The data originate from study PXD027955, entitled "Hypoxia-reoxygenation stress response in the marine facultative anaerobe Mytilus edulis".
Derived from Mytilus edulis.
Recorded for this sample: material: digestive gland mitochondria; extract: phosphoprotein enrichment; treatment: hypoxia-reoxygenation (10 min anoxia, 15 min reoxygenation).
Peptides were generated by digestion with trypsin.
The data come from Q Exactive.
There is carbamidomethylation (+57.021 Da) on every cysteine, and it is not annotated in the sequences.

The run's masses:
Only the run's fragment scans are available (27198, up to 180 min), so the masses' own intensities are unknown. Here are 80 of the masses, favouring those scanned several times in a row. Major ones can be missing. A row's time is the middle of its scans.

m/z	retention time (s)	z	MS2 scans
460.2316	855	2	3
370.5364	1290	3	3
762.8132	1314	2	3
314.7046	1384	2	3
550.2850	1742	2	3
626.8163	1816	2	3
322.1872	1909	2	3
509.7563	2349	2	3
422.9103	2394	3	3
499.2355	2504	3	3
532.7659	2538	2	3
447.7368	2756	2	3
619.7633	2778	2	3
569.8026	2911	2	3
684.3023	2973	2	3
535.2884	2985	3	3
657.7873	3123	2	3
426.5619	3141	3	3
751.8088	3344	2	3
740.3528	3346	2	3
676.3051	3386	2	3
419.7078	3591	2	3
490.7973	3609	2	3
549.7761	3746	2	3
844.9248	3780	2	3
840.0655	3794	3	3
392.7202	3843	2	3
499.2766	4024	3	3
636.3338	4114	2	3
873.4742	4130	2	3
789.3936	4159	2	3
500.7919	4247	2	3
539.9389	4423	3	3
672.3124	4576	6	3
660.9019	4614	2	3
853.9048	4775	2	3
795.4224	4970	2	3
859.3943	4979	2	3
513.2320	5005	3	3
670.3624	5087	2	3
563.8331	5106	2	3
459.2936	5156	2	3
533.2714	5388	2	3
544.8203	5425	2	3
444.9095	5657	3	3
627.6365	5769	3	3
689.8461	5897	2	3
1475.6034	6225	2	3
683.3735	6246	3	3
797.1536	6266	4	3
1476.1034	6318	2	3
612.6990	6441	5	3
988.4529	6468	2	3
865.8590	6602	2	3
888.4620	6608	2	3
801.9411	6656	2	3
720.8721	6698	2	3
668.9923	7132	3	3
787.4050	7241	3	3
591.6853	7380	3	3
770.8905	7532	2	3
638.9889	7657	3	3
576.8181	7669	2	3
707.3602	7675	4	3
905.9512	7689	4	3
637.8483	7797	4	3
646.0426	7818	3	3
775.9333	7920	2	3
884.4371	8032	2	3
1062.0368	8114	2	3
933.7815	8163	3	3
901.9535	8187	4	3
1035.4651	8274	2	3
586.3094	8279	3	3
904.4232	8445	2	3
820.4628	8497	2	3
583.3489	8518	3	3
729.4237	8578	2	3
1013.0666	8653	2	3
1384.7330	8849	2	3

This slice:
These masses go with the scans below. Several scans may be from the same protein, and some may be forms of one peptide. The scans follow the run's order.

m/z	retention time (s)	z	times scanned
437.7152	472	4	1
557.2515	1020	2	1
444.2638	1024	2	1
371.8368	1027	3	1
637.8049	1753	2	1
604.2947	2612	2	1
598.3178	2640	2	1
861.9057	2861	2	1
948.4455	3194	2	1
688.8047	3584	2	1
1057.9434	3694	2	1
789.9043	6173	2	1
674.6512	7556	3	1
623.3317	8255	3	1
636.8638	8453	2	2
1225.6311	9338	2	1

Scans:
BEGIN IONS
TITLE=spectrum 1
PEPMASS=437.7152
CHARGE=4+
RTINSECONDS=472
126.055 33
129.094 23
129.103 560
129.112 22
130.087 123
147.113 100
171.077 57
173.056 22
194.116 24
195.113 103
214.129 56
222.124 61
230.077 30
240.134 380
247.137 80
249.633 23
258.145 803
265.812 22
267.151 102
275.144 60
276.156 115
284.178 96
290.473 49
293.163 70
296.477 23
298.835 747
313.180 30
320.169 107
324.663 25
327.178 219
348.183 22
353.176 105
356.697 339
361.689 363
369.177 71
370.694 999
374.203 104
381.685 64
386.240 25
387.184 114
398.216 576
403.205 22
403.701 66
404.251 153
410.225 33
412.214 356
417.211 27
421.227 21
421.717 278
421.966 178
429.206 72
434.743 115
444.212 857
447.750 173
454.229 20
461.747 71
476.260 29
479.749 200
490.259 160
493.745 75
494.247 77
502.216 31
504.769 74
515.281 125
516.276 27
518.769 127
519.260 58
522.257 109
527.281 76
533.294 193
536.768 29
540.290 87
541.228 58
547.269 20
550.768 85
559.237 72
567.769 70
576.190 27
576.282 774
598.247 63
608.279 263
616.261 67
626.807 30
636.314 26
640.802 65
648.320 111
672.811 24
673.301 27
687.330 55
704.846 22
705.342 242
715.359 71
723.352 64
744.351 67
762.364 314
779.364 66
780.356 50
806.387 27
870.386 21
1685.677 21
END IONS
Ions assigned: 147.113 (y1 +K), 276.156 (y2 +E), 404.251 (y3 +K), 533.294 (y4 +E), 267.151 (y4^2), 648.320 (y5 +D), 324.663 (y5^2), 705.342 (y6 +G), 353.176 (y6^2), 762.364 (y7 +G), 381.685 (y7^2), 214.129 (b3^2 +NRR), 327.178 (b5^2 +PE), 370.694 (b6^2 +S), 444.212 (b7^2 +M[Oxidation]), 296.477 (b7^3), 493.745 (b8^2 +V), 522.257 (b9^2 +G), 550.768 (b10^2 +G), 608.279 (b11^2 +D), 129.103 (y1-H2O), 130.087 (y1-NH3), 258.145 (y2-H2O), 386.240 (y3-H2O), 194.116 (y3-NH3^2), 515.281 (y4-H2O), 687.330 (y6-H2O), 744.351 (y7-H2O), 410.225 (b3-NH3), 723.352 (b6-NH3), 361.689 (b6-H2O^2), 870.386 (b7-NH3), 421.717 (precursor-CH4SO^4), 173.056 (GD internal), 230.077 (GGD internal), 502.216 (DEKE internal), 129.112 (R immonium), 421.966 (precursor-CH4SO^4 13C), 494.247 (b8^2 13C)
Assignment: NRRPESM[Oxidation]VGGDEKEK
How sure: near certain

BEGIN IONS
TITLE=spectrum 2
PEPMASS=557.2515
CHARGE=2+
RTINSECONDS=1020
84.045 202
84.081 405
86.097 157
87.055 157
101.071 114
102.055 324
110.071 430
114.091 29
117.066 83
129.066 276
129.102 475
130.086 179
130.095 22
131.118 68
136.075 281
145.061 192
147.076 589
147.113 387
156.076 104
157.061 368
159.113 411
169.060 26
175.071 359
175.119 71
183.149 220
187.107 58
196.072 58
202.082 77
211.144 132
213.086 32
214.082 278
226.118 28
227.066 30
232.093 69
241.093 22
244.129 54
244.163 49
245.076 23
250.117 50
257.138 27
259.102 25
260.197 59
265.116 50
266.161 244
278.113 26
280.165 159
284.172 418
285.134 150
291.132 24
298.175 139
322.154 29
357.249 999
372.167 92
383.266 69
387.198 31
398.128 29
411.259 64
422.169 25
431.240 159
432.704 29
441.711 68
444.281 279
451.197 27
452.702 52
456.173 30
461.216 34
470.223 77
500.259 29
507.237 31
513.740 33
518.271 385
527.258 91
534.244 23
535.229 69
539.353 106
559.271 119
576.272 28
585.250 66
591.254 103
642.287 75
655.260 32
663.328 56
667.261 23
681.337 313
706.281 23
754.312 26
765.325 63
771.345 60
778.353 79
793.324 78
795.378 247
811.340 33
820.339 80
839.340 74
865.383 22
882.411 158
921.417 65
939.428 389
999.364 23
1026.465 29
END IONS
Ions assigned: 147.113 (y1 +K), 284.172 (y2 +H), 431.240 (y3 +F), 518.271 (y4 +S), 681.337 (y5 +Y), 795.378 (y6 +N), 882.411 (y7 +S), 441.711 (y7^2), 939.428 (y8 +G), 470.223 (y8^2), 1026.465 (y9 +S), 513.740 (y9^2), 175.071 (b2 +SS), 232.093 (b3 +G), 129.102 (y1-H2O), 130.086 (y1-NH3), 266.161 (y2-H2O), 500.259 (y4-H2O), 663.328 (y5-H2O), 778.353 (y6-NH3), 865.383 (y7-NH3), 432.704 (y7-H2O^2), 921.417 (y8-H2O), 461.216 (y8-H2O^2), 157.061 (b2-H2O), 214.082 (b3-H2O), 147.076 (a2), 117.066 (SG-CO internal), 145.061 (SG internal), 202.082 (SN internal), 241.093 (GSN-H2O internal), 250.117 (NY-CO internal), 257.138 (FH-CO internal), 259.102 (GSN internal), 278.113 (NY internal), 285.134 (FH internal), 372.167 (SFH internal), 422.169 (GSNY internal), 535.229 (YSFH internal), 84.081 (K-NH3 immonium), 87.055 (N immonium), 110.071 (H immonium), 136.075 (Y immonium)
Assignment: SSGSNYSFHK
How sure: near certain

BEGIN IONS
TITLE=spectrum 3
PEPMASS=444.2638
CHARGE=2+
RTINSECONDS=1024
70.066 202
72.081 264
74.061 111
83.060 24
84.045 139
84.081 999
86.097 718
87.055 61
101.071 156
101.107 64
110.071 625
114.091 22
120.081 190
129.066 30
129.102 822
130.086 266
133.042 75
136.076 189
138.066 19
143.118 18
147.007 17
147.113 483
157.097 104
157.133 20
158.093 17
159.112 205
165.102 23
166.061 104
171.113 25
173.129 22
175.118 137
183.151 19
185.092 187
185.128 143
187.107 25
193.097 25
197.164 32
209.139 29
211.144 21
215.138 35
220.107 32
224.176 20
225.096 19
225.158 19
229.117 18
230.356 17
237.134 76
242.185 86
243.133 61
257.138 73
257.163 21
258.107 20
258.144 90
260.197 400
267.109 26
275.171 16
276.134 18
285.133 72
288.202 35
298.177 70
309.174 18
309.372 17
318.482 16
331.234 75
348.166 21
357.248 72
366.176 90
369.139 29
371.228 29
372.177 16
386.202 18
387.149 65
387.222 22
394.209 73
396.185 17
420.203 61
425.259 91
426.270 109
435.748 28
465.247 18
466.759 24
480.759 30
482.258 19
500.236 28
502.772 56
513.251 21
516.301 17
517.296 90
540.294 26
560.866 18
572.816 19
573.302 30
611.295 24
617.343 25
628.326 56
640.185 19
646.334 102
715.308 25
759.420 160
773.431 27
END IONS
Ions assigned: 147.113 (y1 +K), 260.197 (y2 +L), 517.296 (y4 +EQ), 646.334 (y5 +E), 759.420 (y6 +L), 242.185 (b2 +KL), 371.228 (b3 +E), 628.326 (b5 +EQ), 129.102 (y1-H2O), 130.086 (y1-NH3), 224.176 (b2-H2O), 225.158 (b2-NH3), 482.258 (b4-H2O), 611.295 (b5-NH3), 101.107 (a1), 435.748 (precursor-NH3^2), 369.139 (EEQ-H2O internal), 372.177 (LEE internal), 387.149 (EEQ internal), 500.236 (LEEQ internal), 84.045 (E-H2O immonium), 84.081 (K-NH3 immonium), 86.097 (L/I immonium), 101.071 (Q immonium)
Assignment: KLEEQLK
How sure: very likely

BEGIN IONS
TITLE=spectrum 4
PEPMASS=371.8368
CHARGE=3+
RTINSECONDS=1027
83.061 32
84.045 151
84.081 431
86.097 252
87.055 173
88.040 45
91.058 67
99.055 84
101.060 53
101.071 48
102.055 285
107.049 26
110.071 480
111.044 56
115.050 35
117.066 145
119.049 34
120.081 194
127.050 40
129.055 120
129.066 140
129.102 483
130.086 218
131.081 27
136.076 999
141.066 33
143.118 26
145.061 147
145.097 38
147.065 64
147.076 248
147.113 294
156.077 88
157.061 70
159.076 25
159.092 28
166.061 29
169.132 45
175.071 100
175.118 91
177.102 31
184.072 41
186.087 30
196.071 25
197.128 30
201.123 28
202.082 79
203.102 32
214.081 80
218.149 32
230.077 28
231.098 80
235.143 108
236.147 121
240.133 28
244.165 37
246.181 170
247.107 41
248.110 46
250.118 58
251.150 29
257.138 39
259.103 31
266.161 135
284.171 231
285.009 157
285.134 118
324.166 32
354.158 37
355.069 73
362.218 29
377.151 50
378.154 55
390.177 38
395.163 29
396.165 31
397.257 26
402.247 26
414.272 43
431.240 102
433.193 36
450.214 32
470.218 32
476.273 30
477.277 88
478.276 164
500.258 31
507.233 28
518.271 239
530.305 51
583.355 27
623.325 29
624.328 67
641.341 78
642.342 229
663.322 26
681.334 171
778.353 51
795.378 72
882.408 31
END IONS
The same neutral mass as scan 2, at another charge and at about the same time. Shared peaks include scan 2's y1, y2, y3, y4, y5, y6, y7 and y8^2.
Ions assigned: 147.113 (y1 +K), 284.171 (y2 +H), 431.240 (y3 +F), 518.271 (y4 +S), 681.334 (y5 +Y), 795.378 (y6 +N), 882.408 (y7 +S), 470.218 (y8^2 +G), 175.071 (b2 +SS), 129.102 (y1-H2O), 130.086 (y1-NH3), 266.161 (y2-H2O), 500.258 (y4-H2O), 663.322 (y5-H2O), 778.353 (y6-NH3), 433.193 (y7-NH3^2), 157.061 (b2-H2O), 214.081 (b3-H2O), 147.076 (a2), 259.103 (GSN internal), 84.081 (K-NH3 immonium), 87.055 (N immonium), 110.071 (H immonium), 120.081 (F immonium), 136.076 (Y immonium)
Assignment: SSGSNYSFHK
How sure: near certain

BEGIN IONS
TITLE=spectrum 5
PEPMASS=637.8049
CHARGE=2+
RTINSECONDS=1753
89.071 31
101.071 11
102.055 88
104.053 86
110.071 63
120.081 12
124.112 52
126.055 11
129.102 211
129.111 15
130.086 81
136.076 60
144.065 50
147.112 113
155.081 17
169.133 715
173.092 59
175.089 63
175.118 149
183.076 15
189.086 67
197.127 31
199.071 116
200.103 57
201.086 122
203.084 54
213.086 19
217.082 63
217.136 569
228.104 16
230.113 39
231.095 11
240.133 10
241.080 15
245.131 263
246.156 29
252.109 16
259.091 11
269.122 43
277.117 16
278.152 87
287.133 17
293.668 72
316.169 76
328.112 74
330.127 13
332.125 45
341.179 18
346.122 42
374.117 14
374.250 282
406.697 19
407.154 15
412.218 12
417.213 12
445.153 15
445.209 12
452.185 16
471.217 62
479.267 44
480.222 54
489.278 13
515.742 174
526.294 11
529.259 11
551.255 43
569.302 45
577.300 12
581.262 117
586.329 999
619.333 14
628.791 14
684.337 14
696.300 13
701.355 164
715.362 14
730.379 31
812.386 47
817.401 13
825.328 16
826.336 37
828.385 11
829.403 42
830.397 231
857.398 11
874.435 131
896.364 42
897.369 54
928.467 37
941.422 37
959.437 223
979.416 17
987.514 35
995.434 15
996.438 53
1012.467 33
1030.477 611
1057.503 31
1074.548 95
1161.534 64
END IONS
Ions assigned: 175.118 (y1 +R), 246.156 (y2 +A), 374.250 (y3 +K), 489.278 (y4 +D), 586.329 (y5 +P), 293.668 (y5^2), 701.355 (y6 +D), 830.397 (y7 +E), 959.437 (y8 +E), 480.222 (y8^2), 1030.477 (y9 +A), 515.742 (y9^2), 581.262 (y10^2 +M), 245.131 (b2 +LM), 316.169 (b3 +A), 445.209 (b4 +E), 569.302 (y5-NH3), 812.386 (y7-H2O), 406.697 (y7-H2O^2), 941.422 (y8-H2O), 471.217 (y8-H2O^2), 1012.467 (y9-H2O), 217.136 (a2), 417.213 (a4), 173.092 (AE-CO internal), 175.089 (MA-CO internal), 183.076 (AE-H2O internal), 201.086 (AE internal), 203.084 (MA internal), 213.086 (DP internal), 231.095 (EE-CO internal), 241.080 (EE-H2O internal), 259.091 (EE internal), 328.112 (DPD internal), 330.127 (AEE internal), 332.125 (MAE internal), 341.179 (PDK internal), 374.117 (EED internal), 412.218 (PDKA internal), 445.153 (AEED internal), 102.055 (E immonium), 104.053 (M immonium)
Assignment: LMAEEDPDKAR
How sure: near certain

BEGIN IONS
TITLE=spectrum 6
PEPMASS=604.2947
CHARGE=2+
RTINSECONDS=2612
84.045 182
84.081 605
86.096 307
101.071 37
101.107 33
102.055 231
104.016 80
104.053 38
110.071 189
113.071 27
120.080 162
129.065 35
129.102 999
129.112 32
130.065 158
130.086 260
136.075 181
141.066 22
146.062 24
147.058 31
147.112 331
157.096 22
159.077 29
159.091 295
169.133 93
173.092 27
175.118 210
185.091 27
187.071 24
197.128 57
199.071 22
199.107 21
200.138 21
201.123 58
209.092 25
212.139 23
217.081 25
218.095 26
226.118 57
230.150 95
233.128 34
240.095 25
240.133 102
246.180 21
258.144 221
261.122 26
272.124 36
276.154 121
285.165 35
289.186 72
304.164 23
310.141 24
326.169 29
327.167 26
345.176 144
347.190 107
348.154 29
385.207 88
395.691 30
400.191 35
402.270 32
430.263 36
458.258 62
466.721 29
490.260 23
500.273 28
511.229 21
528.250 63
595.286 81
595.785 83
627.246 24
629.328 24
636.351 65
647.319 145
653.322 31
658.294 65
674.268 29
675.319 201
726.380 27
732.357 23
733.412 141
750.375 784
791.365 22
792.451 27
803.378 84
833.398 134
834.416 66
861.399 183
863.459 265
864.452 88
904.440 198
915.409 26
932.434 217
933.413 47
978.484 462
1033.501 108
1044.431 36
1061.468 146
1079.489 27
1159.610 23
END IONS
Ions assigned: 147.112 (y1 +K), 276.154 (y2 +E), 347.190 (y3 +A), 285.165 (b2 +QR), 400.191 (b3 +D), 528.250 (b4 +Q), 675.319 (b5 +F), 861.399 (b6 +W), 932.434 (b7 +A), 466.721 (b7^2), 1061.468 (b8 +E), 129.102 (y1-H2O), 130.086 (y1-NH3), 258.144 (y2-H2O), 791.365 (y6-NH3), 395.691 (y6-H2O^2), 511.229 (b4-NH3), 658.294 (b5-NH3), 915.409 (b7-NH3), 101.071 (a1), 647.319 (a5), 833.398 (a6), 904.440 (a7), 595.286 (precursor-H2O^2), 595.785 (precursor-NH3^2), 84.045 (E-H2O immonium), 84.081 (K-NH3 immonium), 101.107 (K immonium), 102.055 (E immonium), 120.080 (F immonium), 129.112 (R immonium), 159.091 (W immonium)
Assignment: QRDQFWAEK
How sure: near certain
Another precursor seems to contribute: TKDLPYSVER, 2+, precursor 604.32. Ions: 175.118 (y1), 230.150 (b2), 345.176 (b3), 458.258 (b4), 490.260 (y4), 653.322 (y5), 750.375 (y6), 863.459 (y7), 978.484 (y8)

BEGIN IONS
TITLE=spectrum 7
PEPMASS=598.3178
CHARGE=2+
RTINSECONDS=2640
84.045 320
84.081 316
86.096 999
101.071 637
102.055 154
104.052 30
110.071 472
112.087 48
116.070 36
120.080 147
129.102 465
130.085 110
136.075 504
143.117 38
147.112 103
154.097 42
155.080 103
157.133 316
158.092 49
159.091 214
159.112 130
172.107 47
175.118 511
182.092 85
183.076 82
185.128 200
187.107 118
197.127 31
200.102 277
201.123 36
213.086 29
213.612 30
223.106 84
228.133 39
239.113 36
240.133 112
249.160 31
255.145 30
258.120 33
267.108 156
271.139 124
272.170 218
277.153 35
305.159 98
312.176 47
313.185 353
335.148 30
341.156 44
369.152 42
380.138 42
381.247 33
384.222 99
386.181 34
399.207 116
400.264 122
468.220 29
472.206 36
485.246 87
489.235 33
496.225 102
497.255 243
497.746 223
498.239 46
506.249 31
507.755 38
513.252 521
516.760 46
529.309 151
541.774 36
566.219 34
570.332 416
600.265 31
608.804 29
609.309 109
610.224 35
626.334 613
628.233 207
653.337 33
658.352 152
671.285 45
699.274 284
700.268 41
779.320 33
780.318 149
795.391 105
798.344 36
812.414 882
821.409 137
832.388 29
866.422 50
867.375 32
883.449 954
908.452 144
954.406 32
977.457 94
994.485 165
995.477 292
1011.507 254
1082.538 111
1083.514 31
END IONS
Ions assigned: 175.118 (y1 +R), 312.176 (y2 +H), 399.207 (y3 +S), 513.252 (y4 +N), 626.334 (y5 +L), 812.414 (y6 +W), 883.449 (y7 +A), 1011.507 (y8 +Q), 1082.538 (y9 +A), 541.774 (y9^2), 185.128 (b2 +LA), 313.185 (b3 +Q), 384.222 (b4 +A), 158.092 (y1-NH3), 496.225 (y4-NH3), 609.309 (y5-NH3), 305.159 (y5-NH3^2), 795.391 (y6-NH3), 866.422 (y7-NH3), 994.485 (y8-NH3), 497.255 (y8-H2O^2), 497.746 (y8-NH3^2), 157.133 (a2), 172.107 (AQ-CO internal), 200.102 (AQ internal), 228.133 (LN internal), 258.120 (AW internal), 271.139 (AQA internal), 386.181 (QAW internal), 485.246 (AWLN internal), 84.045 (Q-NH3 immonium), 86.096 (L/I immonium), 101.071 (Q immonium), 110.071 (H immonium), 112.087 (R-NH3 immonium), 159.091 (W immonium)
Assignment: LAQAWLNSHR
How sure: near certain

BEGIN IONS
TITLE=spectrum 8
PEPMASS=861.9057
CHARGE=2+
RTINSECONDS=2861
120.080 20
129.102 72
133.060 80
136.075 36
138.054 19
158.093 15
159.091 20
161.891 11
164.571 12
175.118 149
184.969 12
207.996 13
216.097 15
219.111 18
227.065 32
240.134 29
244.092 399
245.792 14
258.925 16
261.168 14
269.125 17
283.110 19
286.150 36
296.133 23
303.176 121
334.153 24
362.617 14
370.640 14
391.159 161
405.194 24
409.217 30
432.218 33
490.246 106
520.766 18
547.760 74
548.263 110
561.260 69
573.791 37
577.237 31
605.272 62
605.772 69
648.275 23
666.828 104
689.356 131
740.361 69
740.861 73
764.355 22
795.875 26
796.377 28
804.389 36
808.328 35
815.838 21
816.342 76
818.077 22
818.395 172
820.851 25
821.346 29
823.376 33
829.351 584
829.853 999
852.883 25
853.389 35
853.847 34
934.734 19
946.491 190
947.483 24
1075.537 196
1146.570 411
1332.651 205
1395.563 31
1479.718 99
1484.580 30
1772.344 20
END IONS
Ions assigned: 175.118 (y1 +R), 303.176 (y2 +Q), 432.218 (y3 +E), 561.260 (y4 +E), 689.356 (y5 +K), 818.395 (y6 +E), 946.491 (y7 +K), 1075.537 (y8 +E), 1146.570 (y9 +A), 573.791 (y9^2), 1332.651 (y10 +W), 666.828 (y10^2), 1479.718 (y11 +F), 740.361 (y11^2), 804.389 (y12^2 +Q), 244.092 (b2 +DQ), 391.159 (b3 +F), 577.237 (b4 +W), 648.275 (b5 +A), 158.093 (y1-NH3), 286.150 (y2-NH3), 795.875 (y12-NH3^2), 227.065 (b2-NH3), 216.097 (a2), 853.389 (precursor-NH3^2), 334.153 (FW internal), 405.194 (FWA internal), 120.080 (F immonium), 159.091 (W immonium), 740.861 (y11^2 13C), 796.377 (y12-NH3^2 13C)
Assignment: DQFWAEKEKEEQR
How sure: near certain

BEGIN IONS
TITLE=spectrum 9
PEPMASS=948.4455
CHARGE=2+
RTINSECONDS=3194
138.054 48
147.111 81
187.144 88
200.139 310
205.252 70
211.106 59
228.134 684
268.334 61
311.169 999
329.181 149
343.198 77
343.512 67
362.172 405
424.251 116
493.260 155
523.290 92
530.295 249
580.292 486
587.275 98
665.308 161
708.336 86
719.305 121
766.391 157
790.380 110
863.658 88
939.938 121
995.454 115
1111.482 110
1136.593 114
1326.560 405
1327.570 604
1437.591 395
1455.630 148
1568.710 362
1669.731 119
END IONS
Ions assigned: 147.111 (y1 +K), 493.260 (y5), 580.292 (y6 +S), 766.391 (y8 +SV), 995.454 (y10 +ND), 1326.560 (y13 +SED), 228.134 (b2 +NL), 329.181 (b3 +T), 1437.591 (y14-NH3), 719.305 (y14-NH3^2), 211.106 (b2-NH3), 311.169 (b3-H2O), 424.251 (b4-H2O), 200.139 (a2), 343.198 (TIQ internal), 1327.570 (y13 13C)
Assignment: NLTIQSEDNDSVSSGTTK
How sure: very likely

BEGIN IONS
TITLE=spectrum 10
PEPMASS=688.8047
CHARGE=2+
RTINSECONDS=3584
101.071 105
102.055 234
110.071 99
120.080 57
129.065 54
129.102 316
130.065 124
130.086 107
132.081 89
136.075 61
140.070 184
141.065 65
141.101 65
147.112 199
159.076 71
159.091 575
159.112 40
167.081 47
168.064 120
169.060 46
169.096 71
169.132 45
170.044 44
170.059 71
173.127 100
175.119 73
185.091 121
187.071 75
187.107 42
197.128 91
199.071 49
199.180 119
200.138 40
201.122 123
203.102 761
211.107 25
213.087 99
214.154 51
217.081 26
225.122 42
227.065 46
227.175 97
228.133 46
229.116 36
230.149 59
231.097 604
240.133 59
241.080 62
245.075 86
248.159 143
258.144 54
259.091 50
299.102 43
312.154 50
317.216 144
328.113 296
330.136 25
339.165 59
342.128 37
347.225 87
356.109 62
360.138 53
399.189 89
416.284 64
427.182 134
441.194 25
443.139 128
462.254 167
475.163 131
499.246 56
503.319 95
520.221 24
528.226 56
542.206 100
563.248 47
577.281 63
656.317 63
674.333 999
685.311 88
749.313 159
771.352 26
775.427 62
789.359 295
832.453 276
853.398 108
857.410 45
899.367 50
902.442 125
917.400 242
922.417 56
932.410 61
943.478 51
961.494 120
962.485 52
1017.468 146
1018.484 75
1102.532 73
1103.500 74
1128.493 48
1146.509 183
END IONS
Ions assigned: 147.112 (y1 +K), 248.159 (y2 +T), 347.225 (y3 +V), 462.254 (y4 +D), 577.281 (y5 +D), 674.333 (y6 +P), 789.359 (y7 +D), 902.442 (y8 +I), 1017.468 (y9 +D), 1146.509 (y10 +E), 231.097 (b2 +TE), 360.138 (b3 +E), 475.163 (b4 +D), 129.102 (y1-H2O), 130.086 (y1-NH3), 230.149 (y2-H2O), 656.317 (y6-H2O), 771.352 (y7-H2O), 1128.493 (y10-H2O), 213.087 (b2-H2O), 342.128 (b3-H2O), 203.102 (a2), 328.113 (DPD internal), 427.182 (PDDV internal), 441.194 (DIDP internal), 443.139 (DPDD internal), 528.226 (PDDVT internal), 102.055 (E immonium)
Assignment: TEEDIDPDDVTK
How sure: near certain

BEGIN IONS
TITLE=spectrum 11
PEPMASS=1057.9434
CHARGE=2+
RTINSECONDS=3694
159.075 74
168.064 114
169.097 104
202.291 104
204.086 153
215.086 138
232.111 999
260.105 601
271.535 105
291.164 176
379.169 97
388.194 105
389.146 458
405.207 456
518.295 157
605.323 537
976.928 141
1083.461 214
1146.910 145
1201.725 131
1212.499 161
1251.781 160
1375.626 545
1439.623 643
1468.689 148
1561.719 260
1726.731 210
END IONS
Ions assigned: 291.164 (y3 +GSK), 405.207 (y4 +N), 518.295 (y5 +L), 605.323 (y6 +S), 1083.461 (y10), 1212.499 (y11 +E), 1439.623 (y14 +GGL), 1726.731 (y17 +TGE), 260.105 (b2 +CV), 389.146 (b3 +E), 1375.626 (y14-CH4SO), 232.111 (a2), 159.075 (TG internal)
Assignment: CVETGEGGLEEM[Oxidation]SDSLNGSK
How sure: very likely

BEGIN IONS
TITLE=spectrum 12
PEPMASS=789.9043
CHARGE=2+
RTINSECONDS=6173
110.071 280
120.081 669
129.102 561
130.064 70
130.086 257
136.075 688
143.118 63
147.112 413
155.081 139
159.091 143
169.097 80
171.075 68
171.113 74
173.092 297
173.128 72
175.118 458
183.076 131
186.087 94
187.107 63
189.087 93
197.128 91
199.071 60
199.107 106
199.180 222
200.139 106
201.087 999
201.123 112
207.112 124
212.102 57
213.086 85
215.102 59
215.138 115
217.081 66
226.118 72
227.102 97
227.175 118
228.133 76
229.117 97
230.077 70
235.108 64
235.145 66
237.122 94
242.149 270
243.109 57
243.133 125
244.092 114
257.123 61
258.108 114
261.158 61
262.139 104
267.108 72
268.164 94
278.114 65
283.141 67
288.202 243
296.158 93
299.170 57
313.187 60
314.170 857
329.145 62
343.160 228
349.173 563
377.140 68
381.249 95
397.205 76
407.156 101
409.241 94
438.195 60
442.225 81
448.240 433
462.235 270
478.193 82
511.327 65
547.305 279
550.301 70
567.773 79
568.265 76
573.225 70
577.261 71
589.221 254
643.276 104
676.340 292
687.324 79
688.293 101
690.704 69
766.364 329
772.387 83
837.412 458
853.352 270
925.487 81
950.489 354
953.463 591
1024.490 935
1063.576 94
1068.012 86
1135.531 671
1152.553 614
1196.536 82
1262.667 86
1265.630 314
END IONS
Ions assigned: 147.112 (y1 +K), 262.139 (y2 +D), 349.173 (y3 +S), 448.240 (y4 +V), 547.305 (y5 +V), 676.340 (y6 +E), 953.463 (y8 +YN), 1024.490 (y9 +A), 1152.553 (y10 +Q), 1265.630 (y11 +L), 201.087 (b2 +EA), 314.170 (b3 +L), 129.102 (y1-H2O), 130.086 (y1-NH3), 1135.531 (y10-NH3), 567.773 (y10-H2O^2), 568.265 (y10-NH3^2), 183.076 (b2-H2O), 296.158 (b3-H2O), 409.241 (b4-H2O), 772.387 (b7-NH3), 173.092 (a2), 169.097 (VS-H2O internal), 187.107 (VS internal), 199.180 (LL-CO internal), 201.123 (EV-CO internal), 207.112 (AY-CO internal), 227.175 (LL internal), 229.117 (EV internal), 235.108 (AY internal), 242.149 (LQ internal), 244.092 (NE internal), 278.114 (YN internal), 313.187 (LQA internal), 343.160 (NEV internal), 407.156 (YNE internal), 442.225 (NEVV internal), 478.193 (AYNE internal), 136.075 (Y immonium)
Assignment: EALLQAYNEVVSDK
How sure: near certain

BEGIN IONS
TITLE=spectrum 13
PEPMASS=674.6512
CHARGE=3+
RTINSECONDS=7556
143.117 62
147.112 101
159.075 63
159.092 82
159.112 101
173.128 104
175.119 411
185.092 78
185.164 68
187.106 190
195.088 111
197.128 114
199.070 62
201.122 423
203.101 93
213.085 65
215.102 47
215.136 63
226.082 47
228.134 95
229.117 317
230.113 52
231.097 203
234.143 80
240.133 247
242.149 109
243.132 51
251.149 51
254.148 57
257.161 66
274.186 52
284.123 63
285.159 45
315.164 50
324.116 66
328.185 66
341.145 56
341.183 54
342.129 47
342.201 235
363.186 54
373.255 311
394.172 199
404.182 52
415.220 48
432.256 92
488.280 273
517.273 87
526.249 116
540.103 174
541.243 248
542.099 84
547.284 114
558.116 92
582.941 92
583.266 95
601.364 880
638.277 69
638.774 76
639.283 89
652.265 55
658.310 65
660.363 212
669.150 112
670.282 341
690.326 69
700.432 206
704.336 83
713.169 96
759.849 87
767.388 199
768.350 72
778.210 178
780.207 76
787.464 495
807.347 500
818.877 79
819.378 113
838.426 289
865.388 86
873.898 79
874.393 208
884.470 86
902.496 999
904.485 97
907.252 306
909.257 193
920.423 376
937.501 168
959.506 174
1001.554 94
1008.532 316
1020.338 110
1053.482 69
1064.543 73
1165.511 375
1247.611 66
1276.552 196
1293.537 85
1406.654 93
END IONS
Ions assigned: 147.112 (y1 +K), 234.143 (y2 +S), 394.172 (y3 +C), 541.243 (y4 +F), 670.282 (y5 +E), 807.347 (y6 +H), 404.182 (y6^2), 920.423 (y7 +L), 526.249 (y8^2 +M), 1165.511 (y9 +N), 583.266 (y9^2), 1406.654 (y11 +LQ), 768.350 (y12^2 +E), 818.877 (y13^2 +T), 159.075 (b2 +AS), 652.265 (y5-H2O), 1276.552 (y10-NH3), 638.277 (y10-H2O^2), 638.774 (y10-NH3^2), 759.849 (y12-NH3^2), 873.898 (y14-H2O^2), 874.393 (y14-NH3^2), 240.133 (b3-H2O), 315.164 (SVQ internal), 819.378 (y13^2 13C)
Assignment: ASVQTELQNMLHEFCSK
How sure: near certain
Another precursor seems to contribute: DLIAVAIQYSEK, 2+, precursor 675.37. Ions: 229.117 (b2), 342.201 (b3), 363.186 (y3), 767.388 (y6), 838.426 (y7), 937.501 (y8), 1008.532 (y9)

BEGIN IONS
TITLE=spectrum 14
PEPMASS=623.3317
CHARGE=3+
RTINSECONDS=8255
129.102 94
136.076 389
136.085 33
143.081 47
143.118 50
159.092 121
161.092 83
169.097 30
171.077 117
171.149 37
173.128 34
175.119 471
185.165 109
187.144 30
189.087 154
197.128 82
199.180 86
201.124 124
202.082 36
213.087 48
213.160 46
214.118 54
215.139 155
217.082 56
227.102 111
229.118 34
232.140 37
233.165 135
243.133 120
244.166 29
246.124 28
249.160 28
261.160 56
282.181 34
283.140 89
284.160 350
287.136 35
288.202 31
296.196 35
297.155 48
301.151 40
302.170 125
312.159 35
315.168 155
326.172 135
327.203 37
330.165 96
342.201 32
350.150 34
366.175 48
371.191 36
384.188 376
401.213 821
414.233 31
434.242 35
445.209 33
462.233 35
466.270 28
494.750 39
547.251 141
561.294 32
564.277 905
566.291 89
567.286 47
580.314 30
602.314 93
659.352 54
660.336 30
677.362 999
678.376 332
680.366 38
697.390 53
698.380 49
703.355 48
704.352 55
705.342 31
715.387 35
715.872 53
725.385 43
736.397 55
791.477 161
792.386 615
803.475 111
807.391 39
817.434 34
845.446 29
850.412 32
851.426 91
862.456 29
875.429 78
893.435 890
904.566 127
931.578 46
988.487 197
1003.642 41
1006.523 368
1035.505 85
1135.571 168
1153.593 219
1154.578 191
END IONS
Ions assigned: 175.119 (y1 +R), 401.213 (y3 +PE), 564.277 (y4 +Y), 677.362 (y5 +L), 792.386 (y6 +D), 893.435 (y7 +T), 1006.523 (y8 +L), 1153.593 (y9 +F), 189.087 (b2 +ST), 302.170 (b3 +L), 602.314 (b6 +VNS), 287.136 (y2-NH3), 384.188 (y3-NH3), 547.251 (y4-NH3), 659.352 (y5-H2O), 660.336 (y5-NH3), 875.429 (y7-H2O), 1135.571 (y9-H2O), 171.077 (b2-H2O), 284.160 (b3-H2O), 697.390 (b7-H2O), 845.446 (b8-NH3), 161.092 (a2), 173.128 (SL-CO internal), 185.165 (LV-CO internal), 187.144 (TL-CO internal), 197.128 (TL-H2O internal), 201.124 (SL internal), 202.082 (NS internal), 213.160 (LV internal), 214.118 (VN internal), 215.139 (TL internal), 217.082 (TD internal), 227.102 (PE internal), 229.118 (DL internal), 233.165 (LF-CO internal), 261.160 (LF internal), 283.140 (VNS-H2O internal), 297.155 (NSL-H2O internal), 301.151 (VNS internal), 315.168 (NSL internal), 327.203 (LVN internal), 330.165 (LTD internal), 414.233 (LVNS internal), 462.233 (NSLF internal), 136.076 (Y immonium)
Assignment: STLVNSLFLTDLYPER
How sure: near certain

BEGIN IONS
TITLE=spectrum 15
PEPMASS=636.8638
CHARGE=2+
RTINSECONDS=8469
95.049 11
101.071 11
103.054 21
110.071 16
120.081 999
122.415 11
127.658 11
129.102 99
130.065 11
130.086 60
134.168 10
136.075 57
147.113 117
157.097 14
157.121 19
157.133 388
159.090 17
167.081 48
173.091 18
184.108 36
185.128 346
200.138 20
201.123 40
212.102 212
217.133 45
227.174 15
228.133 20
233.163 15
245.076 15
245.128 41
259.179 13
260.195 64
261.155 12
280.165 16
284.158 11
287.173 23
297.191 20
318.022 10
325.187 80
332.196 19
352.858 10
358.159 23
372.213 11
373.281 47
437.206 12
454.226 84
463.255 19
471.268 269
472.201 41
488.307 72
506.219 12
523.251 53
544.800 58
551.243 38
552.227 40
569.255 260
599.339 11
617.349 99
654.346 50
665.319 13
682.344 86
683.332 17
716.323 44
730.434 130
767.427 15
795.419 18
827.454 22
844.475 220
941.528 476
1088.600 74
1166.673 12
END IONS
Ions assigned: 147.113 (y1 +K), 260.195 (y2 +L), 373.281 (y3 +I), 488.307 (y4 +D), 617.349 (y5 +E), 730.434 (y6 +I), 844.475 (y7 +N), 941.528 (y8 +P), 471.268 (y8^2), 1088.600 (y9 +F), 544.800 (y9^2), 185.128 (b2 +AL), 332.196 (b3 +F), 129.102 (y1-H2O), 130.086 (y1-NH3), 599.339 (y5-H2O), 827.454 (y7-NH3), 157.133 (a2), 184.108 (PN-CO internal), 200.138 (NI-CO internal), 212.102 (PN internal), 217.133 (FP-CO internal), 227.174 (IL internal), 228.133 (NI internal), 245.076 (ED internal), 245.128 (FP internal), 325.187 (PNI internal), 358.159 (IED internal), 454.226 (PNIE internal), 472.201 (NIED internal), 569.255 (PNIED internal), 682.344 (PNIEDI internal), 120.081 (F immonium)
Assignment: ALFPNIEDILK
How sure: near certain

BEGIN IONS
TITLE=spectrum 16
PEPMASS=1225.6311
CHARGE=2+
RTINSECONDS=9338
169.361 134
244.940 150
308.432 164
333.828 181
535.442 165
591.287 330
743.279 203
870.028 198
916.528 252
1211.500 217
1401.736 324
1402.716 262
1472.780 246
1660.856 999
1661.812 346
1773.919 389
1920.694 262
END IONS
Ions assigned: 1660.856 (y16), 1773.919 (y17 +I)
Assignment: TIFSLN[Deamidated]ISGTPAAEDKSTTPSRR
How sure: toss-up
Next best: TIFSLNISGTPAAEDKSTTPSRR isolated at M+1 - long shot
A deamidated peptide is hard to tell from a heavier isotope of the unmodified one.

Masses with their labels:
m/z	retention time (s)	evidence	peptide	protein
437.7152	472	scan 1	NRRPESM[Oxidation]VGGDEKEK	SEPT2 (A0A8S3PX86)
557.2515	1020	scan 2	SSGSNYSFHK	DBNL (A0A8S3VMV7)
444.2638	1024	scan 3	KLEEQLK	ARHGEF12 (A0A8S3R9B0)
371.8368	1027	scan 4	SSGSNYSFHK	DBNL (A0A8S3VMV7)
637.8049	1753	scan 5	LMAEEDPDKAR	PAT complex subunit CCDC47 (A0A8S3QXI2)
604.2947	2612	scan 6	QRDQFWAEK	DBNL (A0A8S3VMV7)
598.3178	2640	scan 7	LAQAWLNSHR	PAT complex subunit CCDC47 (A0A8S3QXI2)
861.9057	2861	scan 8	DQFWAEKEKEEQR	DBNL (A0A8S3VMV7)
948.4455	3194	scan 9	NLTIQSEDNDSVSSGTTK	ARHGEF12 (A0A8S3R9B0)
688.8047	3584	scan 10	TEEDIDPDDVTK	DBNL (A0A8S3VMV7)
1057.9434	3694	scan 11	CVETGEGGLEEM[Oxidation]SDSLNGSK	DBNL (A0A8S3VMV7)
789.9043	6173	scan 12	EALLQAYNEVVSDK	DBNL (A0A8S3VMV7)
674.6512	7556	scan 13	ASVQTELQNMLHEFCSK	ARHGEF12 (A0A8S3R9B0)
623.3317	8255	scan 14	STLVNSLFLTDLYPER	SEPT2 (A0A8S3PX86)
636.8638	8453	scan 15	ALFPNIEDILK	ARHGEF12 (A0A8S3R9B0)
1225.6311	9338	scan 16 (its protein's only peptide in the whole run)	TIFSLN[Deamidated]ISGTPAAEDKSTTPSRR (only a guess)	PPP1R9 (A0A8S3TGS4), if the peptide is right (rests on one peptide)

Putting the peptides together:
- Scans 1 and 14: 2 peptides of SEPT2 (MEDL_3135, A0A8S3PX86). These scans cover residues 310-325 and 553-567 of its 684 residues.
- Scans 2, 4, 6, 8, 10, 11 and 12: 6 peptides of DBNL (MEDL_67704, A0A8S3VMV7). These scans cover residues 10-23, 42-61, 152-163, 168-177 and 207-221 of its 548 residues.
- Scans 3, 9, 13 and 15: 4 peptides of ARHGEF12 (MEDL_16250, A0A8S3R9B0). These scans cover residues 199-205, 311-328, 476-492 and 908-918 of its 1757 residues.
- Scans 5 and 7: 2 peptides of PAT complex subunit CCDC47 (MEDL_14961, A0A8S3QXI2). These scans cover residues 22-31 and 299-309 of its 335 residues.